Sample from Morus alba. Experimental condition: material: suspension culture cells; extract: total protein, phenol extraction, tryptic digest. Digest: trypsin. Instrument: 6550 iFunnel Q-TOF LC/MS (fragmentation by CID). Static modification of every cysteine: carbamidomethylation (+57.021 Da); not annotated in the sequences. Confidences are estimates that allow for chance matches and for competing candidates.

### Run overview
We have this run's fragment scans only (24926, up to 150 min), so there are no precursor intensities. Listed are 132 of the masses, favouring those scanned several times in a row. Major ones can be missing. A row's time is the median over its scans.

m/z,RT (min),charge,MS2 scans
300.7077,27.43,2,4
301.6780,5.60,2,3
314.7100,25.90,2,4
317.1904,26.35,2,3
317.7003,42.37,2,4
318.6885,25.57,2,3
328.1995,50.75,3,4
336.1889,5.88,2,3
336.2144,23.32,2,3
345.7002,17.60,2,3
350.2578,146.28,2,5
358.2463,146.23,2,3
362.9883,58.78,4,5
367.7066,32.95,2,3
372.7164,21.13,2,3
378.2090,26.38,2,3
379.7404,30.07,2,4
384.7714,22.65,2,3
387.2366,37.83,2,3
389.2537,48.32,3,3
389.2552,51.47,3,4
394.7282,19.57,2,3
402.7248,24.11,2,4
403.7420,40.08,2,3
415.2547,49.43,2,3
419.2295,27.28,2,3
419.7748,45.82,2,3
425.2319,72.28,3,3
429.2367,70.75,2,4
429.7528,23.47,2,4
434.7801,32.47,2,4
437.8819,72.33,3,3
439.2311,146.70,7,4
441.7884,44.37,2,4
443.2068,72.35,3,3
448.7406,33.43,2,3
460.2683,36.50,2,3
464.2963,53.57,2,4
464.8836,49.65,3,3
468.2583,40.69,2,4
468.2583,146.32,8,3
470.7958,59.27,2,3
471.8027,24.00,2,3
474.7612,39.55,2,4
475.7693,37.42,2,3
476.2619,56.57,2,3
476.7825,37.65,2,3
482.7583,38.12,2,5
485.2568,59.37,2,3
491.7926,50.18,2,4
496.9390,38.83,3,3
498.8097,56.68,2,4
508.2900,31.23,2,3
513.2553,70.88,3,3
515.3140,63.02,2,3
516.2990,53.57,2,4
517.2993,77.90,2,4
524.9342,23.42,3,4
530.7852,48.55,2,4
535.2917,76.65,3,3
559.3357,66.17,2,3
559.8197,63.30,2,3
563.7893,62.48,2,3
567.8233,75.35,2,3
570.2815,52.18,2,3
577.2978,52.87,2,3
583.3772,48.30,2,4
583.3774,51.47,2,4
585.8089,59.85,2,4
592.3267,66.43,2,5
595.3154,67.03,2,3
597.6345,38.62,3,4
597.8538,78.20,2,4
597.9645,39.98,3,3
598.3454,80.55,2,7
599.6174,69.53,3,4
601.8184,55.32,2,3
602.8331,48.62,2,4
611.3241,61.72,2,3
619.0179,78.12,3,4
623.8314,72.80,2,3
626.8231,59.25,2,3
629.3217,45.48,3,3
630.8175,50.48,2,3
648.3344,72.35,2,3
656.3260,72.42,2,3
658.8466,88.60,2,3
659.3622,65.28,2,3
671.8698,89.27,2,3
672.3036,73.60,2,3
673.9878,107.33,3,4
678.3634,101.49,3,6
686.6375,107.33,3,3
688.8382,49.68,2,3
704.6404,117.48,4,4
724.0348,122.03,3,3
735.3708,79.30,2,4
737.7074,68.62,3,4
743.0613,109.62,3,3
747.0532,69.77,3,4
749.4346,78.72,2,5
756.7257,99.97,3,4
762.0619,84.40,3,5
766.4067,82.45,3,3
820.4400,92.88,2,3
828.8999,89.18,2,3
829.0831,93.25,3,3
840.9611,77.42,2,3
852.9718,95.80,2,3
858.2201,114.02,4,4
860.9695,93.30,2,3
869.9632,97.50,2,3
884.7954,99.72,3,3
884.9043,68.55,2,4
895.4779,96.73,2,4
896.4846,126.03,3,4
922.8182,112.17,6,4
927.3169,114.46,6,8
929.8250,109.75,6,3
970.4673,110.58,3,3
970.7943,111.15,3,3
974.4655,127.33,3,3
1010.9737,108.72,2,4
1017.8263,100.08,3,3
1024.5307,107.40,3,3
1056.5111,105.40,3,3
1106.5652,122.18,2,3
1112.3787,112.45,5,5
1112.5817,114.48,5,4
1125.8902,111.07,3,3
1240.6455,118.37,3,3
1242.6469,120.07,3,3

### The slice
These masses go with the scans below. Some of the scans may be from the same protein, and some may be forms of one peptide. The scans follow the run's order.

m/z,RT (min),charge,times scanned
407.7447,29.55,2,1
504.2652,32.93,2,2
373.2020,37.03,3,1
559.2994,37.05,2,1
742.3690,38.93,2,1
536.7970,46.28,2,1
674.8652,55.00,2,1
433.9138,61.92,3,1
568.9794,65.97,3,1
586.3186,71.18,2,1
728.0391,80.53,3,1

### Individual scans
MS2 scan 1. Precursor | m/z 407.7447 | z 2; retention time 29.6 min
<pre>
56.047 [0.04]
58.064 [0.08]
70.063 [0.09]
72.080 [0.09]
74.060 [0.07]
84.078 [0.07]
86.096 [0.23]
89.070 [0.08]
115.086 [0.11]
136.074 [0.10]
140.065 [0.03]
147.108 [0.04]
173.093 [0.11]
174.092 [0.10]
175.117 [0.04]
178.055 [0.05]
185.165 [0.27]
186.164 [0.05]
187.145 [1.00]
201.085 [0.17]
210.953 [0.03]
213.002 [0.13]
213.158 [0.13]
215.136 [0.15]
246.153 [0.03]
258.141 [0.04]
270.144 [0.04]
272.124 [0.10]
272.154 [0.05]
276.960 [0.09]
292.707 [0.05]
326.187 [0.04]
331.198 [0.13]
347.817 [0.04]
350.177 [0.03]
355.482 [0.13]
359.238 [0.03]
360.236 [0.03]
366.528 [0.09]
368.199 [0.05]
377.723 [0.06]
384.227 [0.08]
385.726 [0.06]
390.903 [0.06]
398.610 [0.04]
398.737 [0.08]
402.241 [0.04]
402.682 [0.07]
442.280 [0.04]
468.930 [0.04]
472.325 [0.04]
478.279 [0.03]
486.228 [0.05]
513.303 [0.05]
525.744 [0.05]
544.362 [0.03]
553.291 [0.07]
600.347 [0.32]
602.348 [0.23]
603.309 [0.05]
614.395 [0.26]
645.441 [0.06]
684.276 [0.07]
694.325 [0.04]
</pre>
Putative peptide: AEAAILAR [0.90]; AEAIALAR [0.05]
Another sequence also explains some of the peaks.
From: FRIGIDA-like protein (L484_027041, W9R1I7, Morus notabilis)
Matched peaks, assuming the first:
175.117	y1
246.153	y2
359.238	y3
472.325	y4
614.395	y6
201.085	b2
272.124	b3
173.093	a2
398.737	prec-H2O++
86.096	imm. L/I

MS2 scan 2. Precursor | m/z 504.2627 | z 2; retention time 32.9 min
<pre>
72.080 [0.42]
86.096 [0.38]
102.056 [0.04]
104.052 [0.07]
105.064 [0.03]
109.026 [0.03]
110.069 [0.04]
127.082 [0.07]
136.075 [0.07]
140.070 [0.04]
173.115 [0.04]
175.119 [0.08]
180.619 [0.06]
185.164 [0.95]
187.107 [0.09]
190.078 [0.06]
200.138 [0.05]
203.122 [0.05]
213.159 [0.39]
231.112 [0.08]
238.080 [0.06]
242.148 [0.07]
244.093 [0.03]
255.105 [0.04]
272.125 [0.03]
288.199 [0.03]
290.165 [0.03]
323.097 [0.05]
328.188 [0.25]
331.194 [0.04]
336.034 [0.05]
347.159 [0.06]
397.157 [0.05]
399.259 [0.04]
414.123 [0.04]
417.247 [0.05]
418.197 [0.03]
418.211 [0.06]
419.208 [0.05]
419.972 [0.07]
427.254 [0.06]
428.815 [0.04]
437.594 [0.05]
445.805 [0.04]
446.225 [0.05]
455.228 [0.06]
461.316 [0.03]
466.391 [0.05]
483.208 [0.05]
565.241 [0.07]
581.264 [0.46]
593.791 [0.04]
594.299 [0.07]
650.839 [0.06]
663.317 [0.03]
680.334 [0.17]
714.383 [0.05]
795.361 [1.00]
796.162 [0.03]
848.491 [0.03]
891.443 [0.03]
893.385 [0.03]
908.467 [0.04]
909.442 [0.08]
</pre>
Putative peptide: VLDVYENR [0.98]
From: glutathione transferase (L484_009076, W9QLQ7, Morus notabilis)
Matched peaks:
175.119	y1
418.211	y3
581.264	y4
680.334	y5
795.361	y6
213.159	b2
328.188	b3
427.254	b4
663.317	y5-NH3
185.164	a2
399.259	a4
244.093	EN internal
72.080	imm. V
86.096	imm. L/I
102.056	imm. E
136.075	imm. Y

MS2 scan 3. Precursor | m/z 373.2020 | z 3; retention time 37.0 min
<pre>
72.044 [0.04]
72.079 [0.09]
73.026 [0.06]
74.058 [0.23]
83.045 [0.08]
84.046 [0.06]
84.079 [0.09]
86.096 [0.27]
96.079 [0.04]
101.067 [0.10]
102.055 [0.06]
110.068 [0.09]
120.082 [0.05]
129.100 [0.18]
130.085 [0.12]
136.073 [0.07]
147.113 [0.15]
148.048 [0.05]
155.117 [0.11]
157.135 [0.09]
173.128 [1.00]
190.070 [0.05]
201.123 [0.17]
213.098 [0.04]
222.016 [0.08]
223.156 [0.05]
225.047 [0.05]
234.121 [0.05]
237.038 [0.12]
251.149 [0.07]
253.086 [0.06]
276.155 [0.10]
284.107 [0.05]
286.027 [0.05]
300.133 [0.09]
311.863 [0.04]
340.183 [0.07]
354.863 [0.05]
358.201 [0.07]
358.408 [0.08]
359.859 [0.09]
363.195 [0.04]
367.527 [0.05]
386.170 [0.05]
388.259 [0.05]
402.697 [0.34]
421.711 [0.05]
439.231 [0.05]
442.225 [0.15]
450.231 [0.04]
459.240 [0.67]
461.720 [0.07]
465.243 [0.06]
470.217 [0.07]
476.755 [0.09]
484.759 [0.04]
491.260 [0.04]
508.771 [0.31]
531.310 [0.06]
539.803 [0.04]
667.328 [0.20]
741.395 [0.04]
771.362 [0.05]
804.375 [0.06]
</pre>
Putative peptide: TVLHDLYEK [0.99]
From: Uncharacterized protein (L484_001779, W9QU78, Morus notabilis)
Matched peaks:
147.113	y1
276.155	y2
667.328	y5
402.697	y6++
459.240	y7++
508.771	y8++
201.123	b2
130.085	y1-NH3
450.231	y7-H2O++
173.128	a2
367.527	prec-NH3+++
223.156	LH-CO internal
251.149	LH internal
465.243	VLHD internal
72.079	imm. V
74.058	imm. T
84.046	imm. E-H2O
86.096	imm. L/I
102.055	imm. E
110.068	imm. H
136.073	imm. Y

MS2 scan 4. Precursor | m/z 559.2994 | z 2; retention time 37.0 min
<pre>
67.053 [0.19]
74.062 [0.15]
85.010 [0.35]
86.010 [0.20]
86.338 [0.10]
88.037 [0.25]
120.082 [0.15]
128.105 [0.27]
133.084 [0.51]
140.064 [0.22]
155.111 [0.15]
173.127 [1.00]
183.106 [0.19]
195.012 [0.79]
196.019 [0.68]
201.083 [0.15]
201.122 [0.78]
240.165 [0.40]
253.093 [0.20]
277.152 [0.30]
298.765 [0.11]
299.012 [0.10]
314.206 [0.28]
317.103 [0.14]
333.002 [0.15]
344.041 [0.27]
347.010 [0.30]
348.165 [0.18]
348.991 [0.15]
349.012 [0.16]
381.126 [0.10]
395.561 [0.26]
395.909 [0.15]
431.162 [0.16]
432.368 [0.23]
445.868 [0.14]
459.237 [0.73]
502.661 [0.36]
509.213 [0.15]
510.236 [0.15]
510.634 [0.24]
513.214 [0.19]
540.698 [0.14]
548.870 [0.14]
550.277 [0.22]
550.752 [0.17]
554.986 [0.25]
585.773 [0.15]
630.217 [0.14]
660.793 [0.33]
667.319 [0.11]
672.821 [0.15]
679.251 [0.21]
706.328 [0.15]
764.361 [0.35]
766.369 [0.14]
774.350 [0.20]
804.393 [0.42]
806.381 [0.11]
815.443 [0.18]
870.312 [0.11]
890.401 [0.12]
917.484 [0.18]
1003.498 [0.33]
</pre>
Same neutral mass as scan 3, in a different charge state and at about the same time. Shared peaks include that scan's b2, y5 and y7++.
Putative peptide: TVLHDLYEK [0.80]
From: Uncharacterized protein (L484_001779, W9QU78, Morus notabilis), if the peptide is right
Matched peaks:
667.319	y5
804.393	y6
917.484	y7
459.237	y7++
201.122	b2
314.206	b3
173.127	a2
88.037	imm. D

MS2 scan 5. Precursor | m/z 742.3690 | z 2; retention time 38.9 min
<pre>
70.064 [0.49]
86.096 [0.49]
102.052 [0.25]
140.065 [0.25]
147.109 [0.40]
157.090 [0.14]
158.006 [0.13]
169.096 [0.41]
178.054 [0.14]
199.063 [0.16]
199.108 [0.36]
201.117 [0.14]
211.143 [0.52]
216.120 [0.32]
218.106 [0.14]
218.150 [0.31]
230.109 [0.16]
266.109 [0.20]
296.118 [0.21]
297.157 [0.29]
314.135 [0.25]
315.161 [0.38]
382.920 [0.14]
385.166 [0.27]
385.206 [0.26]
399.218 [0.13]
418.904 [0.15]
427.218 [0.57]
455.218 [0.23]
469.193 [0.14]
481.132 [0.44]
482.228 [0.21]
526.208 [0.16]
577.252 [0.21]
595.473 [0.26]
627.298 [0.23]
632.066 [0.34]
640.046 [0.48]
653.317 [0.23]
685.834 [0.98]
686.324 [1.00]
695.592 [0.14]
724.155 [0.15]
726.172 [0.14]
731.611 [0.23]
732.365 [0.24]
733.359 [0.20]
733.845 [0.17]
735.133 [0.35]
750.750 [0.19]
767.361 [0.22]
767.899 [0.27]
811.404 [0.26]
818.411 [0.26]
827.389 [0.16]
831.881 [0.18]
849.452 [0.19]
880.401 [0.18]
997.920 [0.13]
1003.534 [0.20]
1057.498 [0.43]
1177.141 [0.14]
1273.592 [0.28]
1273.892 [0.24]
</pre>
Putative peptide: IPTDPAAVEENEAK [0.90]
From: glutathione transferase (L484_009076, W9QLQ7, Morus notabilis)
Matched peaks:
218.150	y2
1057.498	y10
1273.592	y12
685.834	y13++
211.143	b2
427.218	b4
733.359	prec-H2O++
733.845	prec-NH3++
314.135	PTD internal
70.064	imm. P
86.096	imm. L/I

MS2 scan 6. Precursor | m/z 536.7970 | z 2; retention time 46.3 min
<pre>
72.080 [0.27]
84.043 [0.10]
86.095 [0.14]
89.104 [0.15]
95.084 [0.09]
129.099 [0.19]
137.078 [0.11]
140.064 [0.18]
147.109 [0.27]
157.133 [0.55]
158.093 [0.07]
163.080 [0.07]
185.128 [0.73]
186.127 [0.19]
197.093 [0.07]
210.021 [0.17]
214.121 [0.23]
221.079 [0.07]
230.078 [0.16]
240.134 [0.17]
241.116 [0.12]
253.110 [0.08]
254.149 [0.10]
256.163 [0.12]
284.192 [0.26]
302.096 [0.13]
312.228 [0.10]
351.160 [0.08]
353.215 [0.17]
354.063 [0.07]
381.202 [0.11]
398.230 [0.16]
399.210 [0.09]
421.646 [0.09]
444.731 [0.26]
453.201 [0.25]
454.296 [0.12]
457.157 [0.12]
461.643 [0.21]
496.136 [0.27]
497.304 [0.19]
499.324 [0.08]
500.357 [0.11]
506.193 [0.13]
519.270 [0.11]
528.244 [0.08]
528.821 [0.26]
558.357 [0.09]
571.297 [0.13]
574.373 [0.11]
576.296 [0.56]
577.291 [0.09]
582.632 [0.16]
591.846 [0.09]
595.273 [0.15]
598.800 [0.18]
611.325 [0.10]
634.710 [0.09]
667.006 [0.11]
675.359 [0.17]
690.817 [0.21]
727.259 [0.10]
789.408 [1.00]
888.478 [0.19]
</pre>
Putative peptide: ALVNVGGDLSK [0.90]
From: transaldolase (L484_019027, W9RGJ1, Morus notabilis)
Matched peaks:
147.109	y1
519.270	y5
576.296	y6
675.359	y7
789.408	y8
888.478	y9
444.731	y9++
185.128	b2
284.192	b3
398.230	b4
497.304	b5
157.133	a2
230.078	GGD internal
72.080	imm. V
86.095	imm. L/I

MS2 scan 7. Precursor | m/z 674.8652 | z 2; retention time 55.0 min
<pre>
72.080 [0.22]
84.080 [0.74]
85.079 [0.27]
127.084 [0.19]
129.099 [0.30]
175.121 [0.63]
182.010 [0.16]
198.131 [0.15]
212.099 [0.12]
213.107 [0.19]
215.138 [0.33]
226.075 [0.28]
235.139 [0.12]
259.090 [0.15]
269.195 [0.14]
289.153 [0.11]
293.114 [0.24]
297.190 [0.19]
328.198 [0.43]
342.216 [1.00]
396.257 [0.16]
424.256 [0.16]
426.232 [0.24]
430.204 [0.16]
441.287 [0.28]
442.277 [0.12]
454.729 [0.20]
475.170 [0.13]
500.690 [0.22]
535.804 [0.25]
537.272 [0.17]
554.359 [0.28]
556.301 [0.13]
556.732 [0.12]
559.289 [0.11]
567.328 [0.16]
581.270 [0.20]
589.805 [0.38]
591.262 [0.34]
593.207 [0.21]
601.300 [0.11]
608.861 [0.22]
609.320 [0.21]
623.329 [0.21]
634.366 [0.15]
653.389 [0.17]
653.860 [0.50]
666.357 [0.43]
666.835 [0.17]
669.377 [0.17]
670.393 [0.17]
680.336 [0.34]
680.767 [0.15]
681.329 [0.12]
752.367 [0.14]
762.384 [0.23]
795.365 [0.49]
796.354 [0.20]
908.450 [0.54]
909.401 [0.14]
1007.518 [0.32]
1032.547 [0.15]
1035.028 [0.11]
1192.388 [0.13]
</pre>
Against scan 2, this peptide measures about 341.20 Da heavier. Recurring here: that scan's y1, y4, y5 and y6. Moved by the same mass: that scan's b2 to 554.359 (b5 here).
Putative peptide: LGK(carb)VLDVYENR [0.85]
From: glutathione transferase (L484_009076, W9QLQ7, Morus notabilis)
Matched peaks:
175.121	y1
581.270	y4
680.336	y5
795.365	y6
908.450	y7
454.729	y7++
1007.518	y8
589.805	y9++
342.216	b3
441.287	b4
554.359	b5
609.320	y10-H2O++
424.256	b4-NH3
666.357	prec-NH3++
328.198	GK(carb)V internal
72.080	imm. V

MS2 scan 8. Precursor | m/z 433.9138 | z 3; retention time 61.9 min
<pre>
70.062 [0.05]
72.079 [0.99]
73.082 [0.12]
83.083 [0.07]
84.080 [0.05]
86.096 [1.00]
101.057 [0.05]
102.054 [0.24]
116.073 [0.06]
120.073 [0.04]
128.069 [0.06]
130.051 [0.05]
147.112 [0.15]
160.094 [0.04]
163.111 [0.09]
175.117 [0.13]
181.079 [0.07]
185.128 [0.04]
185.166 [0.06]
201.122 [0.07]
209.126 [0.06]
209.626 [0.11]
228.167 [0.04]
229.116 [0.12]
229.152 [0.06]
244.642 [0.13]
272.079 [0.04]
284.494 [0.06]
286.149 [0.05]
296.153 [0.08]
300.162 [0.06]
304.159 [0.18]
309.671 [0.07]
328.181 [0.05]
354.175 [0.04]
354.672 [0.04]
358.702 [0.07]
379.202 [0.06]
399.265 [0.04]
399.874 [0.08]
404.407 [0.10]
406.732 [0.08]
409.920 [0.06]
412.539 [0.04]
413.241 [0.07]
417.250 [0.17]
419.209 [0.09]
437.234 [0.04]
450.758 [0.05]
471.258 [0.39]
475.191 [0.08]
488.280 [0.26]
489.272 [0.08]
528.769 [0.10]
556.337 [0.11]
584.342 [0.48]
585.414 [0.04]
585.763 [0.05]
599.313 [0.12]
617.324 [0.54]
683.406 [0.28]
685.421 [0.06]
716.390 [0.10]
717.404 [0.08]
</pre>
Putative peptide: KGADVLVEALER [0.99]
From: Acetolactate synthase (L484_001099, W9R5V6, Morus notabilis)
Matched peaks:
175.117	y1
304.159	y2
417.250	y3
209.126	y3++
488.280	y4
244.642	y4++
617.324	y5
716.390	y6
358.702	y6++
471.258	b5
584.342	b6
683.406	b7
406.732	b8++
286.149	y2-H2O
599.313	y5-H2O
300.162	y5-H2O++
354.175	b4-H2O
185.128	AL internal
201.122	VE-CO internal
229.116	VE internal
413.241	LVEA internal
72.079	imm. V
84.080	imm. K-NH3
86.096	imm. L/I
102.054	imm. E
73.082	imm. V M+1

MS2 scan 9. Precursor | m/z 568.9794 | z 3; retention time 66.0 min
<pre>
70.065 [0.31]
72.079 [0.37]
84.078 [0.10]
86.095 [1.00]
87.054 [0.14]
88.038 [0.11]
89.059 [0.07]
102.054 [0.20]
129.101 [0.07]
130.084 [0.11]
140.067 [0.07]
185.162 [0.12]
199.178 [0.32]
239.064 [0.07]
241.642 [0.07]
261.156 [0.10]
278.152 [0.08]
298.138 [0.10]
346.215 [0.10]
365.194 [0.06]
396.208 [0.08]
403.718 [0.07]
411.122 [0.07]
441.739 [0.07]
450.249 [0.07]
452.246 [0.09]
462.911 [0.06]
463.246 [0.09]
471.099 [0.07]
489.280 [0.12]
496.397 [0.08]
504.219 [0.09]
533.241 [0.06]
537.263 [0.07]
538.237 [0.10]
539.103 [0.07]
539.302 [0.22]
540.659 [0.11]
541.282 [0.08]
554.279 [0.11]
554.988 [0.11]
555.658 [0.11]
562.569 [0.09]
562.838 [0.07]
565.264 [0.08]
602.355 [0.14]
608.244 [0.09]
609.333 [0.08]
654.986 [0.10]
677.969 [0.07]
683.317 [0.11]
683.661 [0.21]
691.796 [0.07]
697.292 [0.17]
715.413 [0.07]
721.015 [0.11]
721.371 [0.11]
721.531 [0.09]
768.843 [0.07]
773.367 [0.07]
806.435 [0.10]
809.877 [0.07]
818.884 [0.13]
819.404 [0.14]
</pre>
Putative peptide: IVHIDIDPAEIGK(carb)NK [0.40]
From: Acetolactate synthase (L484_001099, W9R5V6, Morus notabilis), if the peptide is right
Matched peaks:
261.156	y2
489.280	y4
602.355	y5
450.249	y8++
346.215	b6++
806.435	b7
403.718	b7++
452.246	b8++
129.101	y1-H2O
130.084	y1-NH3
441.739	y8-NH3++
185.162	a2
298.138	PAE internal
70.065	imm. P
72.079	imm. V
86.095	imm. L/I
87.054	imm. N
88.038	imm. D
102.054	imm. E

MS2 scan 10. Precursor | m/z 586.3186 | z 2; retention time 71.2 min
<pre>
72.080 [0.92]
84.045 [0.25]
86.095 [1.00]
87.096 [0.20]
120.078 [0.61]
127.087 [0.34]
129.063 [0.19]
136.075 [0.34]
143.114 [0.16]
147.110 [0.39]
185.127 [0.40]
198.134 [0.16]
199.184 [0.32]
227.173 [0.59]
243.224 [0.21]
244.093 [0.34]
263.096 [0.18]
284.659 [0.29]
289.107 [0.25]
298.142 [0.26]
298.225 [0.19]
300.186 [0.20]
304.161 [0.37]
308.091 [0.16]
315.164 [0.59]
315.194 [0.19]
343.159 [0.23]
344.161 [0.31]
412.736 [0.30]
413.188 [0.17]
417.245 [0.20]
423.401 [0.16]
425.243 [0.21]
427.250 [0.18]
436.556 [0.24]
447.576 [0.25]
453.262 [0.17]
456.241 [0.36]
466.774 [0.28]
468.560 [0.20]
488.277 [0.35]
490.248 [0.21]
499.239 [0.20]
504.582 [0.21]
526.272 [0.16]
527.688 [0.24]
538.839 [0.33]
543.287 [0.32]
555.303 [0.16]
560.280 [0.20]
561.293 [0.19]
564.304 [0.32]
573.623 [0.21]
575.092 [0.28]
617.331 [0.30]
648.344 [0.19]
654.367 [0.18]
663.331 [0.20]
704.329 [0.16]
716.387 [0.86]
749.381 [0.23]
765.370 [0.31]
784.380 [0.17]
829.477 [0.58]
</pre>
Relative to scan 8, the neutral mass is about 128.10 Da lighter. The peaks in common include that scan's y2, y3, y4, y5 and y6. Shifted by that mass: that scan's b5 to 343.159 (b4 here), b6 to 456.241 (b5 here), b7 to 555.303 (b6 here).
Putative peptide: GADVLVEALER [0.99]
From: Acetolactate synthase (L484_001099, W9R5V6, Morus notabilis)
Matched peaks:
304.161	y2
417.245	y3
488.277	y4
617.331	y5
716.387	y6
829.477	y7
244.093	b3
343.159	b4
456.241	b5
555.303	b6
315.164	a4
72.080	imm. V
84.045	imm. E-H2O
86.095	imm. L/I

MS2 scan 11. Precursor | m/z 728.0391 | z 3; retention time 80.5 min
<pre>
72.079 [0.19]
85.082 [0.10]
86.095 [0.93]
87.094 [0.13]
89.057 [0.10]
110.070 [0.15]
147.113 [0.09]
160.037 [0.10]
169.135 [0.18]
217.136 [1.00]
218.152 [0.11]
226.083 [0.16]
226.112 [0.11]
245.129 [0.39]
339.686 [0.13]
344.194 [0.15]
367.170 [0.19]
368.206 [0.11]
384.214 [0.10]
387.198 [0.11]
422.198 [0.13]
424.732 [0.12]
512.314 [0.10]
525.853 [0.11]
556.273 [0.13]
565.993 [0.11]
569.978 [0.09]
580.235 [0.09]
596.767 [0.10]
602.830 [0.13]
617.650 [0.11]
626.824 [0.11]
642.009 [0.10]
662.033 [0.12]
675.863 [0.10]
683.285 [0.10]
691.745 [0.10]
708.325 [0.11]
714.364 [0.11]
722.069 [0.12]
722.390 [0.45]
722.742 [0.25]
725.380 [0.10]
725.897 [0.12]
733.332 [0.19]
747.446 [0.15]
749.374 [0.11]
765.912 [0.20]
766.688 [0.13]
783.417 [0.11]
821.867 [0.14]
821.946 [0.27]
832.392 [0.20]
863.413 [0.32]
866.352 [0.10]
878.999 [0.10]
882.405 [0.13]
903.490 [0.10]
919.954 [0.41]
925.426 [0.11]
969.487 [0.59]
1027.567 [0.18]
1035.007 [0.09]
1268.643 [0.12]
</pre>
Putative peptide: IMVLNNQHLGMVVQWEDR [0.90]
From: Acetolactate synthase (L484_001099, W9R5V6, Morus notabilis)
Matched peaks:
733.332	y5
367.170	y5++
832.392	y6
749.374	y12++
863.413	y14++
919.954	y15++
969.487	y16++
1035.007	y17++
245.129	b2
344.194	b3
675.863	b12++
725.380	b13++
217.136	a2
72.079	imm. V
86.095	imm. L/I
110.070	imm. H

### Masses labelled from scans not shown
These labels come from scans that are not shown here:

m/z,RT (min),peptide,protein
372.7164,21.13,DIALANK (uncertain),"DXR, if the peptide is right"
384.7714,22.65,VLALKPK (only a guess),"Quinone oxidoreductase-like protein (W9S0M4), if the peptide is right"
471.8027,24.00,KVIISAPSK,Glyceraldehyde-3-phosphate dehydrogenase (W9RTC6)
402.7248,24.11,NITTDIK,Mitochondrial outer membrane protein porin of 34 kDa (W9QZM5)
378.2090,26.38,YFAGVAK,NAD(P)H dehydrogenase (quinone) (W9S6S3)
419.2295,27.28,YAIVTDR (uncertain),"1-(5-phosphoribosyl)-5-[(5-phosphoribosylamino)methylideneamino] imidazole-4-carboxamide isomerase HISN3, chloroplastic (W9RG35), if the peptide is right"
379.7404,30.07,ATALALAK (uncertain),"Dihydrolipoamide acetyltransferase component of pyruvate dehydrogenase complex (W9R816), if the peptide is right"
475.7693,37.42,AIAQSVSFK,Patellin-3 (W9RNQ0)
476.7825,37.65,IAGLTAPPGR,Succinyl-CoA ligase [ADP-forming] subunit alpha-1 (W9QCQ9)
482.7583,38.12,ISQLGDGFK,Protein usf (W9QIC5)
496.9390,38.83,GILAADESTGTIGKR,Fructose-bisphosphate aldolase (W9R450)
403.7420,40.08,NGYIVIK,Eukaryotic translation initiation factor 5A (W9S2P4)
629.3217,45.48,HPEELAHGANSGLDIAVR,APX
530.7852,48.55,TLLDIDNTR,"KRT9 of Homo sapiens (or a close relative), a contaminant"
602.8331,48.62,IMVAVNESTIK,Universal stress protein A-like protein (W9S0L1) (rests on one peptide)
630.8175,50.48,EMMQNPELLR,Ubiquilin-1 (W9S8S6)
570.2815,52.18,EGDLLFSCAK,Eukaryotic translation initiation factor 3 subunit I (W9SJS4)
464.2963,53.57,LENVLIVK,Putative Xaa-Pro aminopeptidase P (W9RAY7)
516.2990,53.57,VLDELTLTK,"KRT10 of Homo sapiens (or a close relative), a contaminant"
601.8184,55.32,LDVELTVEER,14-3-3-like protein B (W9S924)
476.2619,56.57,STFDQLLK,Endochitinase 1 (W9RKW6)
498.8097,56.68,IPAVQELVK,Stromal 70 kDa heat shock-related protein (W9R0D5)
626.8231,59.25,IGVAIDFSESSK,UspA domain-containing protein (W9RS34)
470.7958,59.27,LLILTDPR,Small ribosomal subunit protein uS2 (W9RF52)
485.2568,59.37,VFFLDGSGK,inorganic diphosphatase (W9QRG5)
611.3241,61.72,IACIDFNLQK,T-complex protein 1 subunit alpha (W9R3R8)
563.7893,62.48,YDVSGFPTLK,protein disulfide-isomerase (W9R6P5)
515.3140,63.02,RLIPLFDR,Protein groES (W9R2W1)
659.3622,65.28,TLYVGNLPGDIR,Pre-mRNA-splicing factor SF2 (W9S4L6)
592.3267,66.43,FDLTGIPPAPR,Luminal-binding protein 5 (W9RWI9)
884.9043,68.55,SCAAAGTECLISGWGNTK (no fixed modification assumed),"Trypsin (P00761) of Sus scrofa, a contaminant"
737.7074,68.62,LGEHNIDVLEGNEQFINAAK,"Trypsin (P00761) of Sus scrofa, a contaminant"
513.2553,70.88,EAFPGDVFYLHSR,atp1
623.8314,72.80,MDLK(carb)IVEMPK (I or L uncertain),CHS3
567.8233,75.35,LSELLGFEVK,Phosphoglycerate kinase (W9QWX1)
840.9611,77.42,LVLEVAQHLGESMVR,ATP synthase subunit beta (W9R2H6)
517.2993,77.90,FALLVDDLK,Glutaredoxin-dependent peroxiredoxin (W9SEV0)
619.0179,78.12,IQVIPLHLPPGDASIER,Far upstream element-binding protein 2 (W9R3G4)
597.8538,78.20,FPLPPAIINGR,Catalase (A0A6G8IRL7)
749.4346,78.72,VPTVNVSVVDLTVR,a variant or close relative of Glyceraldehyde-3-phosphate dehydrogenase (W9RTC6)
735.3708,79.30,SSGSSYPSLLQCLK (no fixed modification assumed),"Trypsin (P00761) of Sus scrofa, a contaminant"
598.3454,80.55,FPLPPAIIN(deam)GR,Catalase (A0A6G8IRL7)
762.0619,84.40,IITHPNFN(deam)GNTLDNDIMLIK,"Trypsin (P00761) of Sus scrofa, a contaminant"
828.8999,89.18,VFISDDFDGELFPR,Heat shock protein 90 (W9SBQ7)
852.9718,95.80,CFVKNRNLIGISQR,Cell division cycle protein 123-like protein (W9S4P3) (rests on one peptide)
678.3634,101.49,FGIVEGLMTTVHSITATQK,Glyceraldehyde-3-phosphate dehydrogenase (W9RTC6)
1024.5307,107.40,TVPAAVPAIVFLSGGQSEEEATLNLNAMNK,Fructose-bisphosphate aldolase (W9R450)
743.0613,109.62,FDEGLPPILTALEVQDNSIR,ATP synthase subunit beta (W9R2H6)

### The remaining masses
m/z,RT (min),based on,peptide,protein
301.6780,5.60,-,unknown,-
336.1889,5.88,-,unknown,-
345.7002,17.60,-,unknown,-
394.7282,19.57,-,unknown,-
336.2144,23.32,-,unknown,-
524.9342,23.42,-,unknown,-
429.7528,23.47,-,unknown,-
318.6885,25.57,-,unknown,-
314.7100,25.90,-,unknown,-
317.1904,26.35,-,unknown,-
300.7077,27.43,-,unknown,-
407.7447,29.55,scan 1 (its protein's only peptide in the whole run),AEAAILAR,FRIGIDA-like protein (W9R1I7) (rests on one peptide)
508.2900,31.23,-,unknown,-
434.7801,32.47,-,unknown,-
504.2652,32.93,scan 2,VLDVYENR,glutathione transferase (W9QLQ7)
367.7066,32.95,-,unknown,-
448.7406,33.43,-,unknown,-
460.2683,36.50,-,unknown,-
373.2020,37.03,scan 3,TVLHDLYEK,Uncharacterized protein (W9QU78)
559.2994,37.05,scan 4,TVLHDLYEK (uncertain),"Uncharacterized protein (W9QU78), if the peptide is right"
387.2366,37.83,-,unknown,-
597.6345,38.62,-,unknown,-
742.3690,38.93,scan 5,IPTDPAAVEENEAK,glutathione transferase (W9QLQ7)
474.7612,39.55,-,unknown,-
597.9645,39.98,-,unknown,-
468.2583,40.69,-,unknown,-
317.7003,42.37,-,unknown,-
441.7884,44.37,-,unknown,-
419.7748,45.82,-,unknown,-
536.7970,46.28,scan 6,ALVNVGGDLSK,transaldolase (W9RGJ1)
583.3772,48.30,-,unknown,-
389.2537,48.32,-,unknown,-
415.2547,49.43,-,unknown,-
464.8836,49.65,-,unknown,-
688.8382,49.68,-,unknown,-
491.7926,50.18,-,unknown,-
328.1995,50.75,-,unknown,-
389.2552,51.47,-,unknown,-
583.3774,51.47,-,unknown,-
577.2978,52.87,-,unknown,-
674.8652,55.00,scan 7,LGK(carb)VLDVYENR,glutathione transferase (W9QLQ7)
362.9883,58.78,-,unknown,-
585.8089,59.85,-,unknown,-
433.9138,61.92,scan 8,KGADVLVEALER,Acetolactate synthase (W9R5V6)
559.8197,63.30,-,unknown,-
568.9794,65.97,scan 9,IVHIDIDPAEIGK(carb)NK (only a guess),"Acetolactate synthase (W9R5V6), if the peptide is right"
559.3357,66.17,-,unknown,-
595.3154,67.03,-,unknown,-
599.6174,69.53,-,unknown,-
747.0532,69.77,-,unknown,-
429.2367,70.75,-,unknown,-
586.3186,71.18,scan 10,GADVLVEALER,Acetolactate synthase (W9R5V6)
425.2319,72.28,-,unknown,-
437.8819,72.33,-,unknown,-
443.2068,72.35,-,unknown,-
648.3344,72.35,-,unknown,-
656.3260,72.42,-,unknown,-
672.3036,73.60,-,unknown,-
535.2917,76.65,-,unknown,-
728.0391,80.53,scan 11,IMVLNNQHLGMVVQWEDR,Acetolactate synthase (W9R5V6)
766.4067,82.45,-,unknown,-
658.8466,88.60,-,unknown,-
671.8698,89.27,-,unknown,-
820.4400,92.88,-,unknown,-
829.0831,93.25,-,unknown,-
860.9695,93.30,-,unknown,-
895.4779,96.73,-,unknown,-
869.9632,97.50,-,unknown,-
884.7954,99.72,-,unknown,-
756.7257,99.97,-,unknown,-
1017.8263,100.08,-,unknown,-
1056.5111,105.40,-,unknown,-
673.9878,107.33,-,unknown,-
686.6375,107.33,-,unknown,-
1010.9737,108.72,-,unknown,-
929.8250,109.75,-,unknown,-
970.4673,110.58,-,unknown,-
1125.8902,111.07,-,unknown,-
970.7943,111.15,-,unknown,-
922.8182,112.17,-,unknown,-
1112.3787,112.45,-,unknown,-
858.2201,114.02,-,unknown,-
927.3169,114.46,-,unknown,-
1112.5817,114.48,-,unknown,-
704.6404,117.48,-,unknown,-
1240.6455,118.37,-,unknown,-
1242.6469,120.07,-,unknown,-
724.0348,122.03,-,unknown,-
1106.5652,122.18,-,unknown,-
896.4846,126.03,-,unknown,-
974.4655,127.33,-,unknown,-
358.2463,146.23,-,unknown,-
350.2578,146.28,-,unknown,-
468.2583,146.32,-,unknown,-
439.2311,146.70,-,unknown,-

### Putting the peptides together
- Scans 2, 5 and 7: 3 peptides of glutathione transferase (L484_009076, W9QLQ7, Morus notabilis). These scans cover residues 171-195 of its 257 residues.
- Scans 8, 10 and 11: 3 peptides of Acetolactate synthase (L484_001099, W9R5V6, Morus notabilis). These scans cover residues 93-104 and 556-573 of its 666 residues. Scan 9 may belong here too.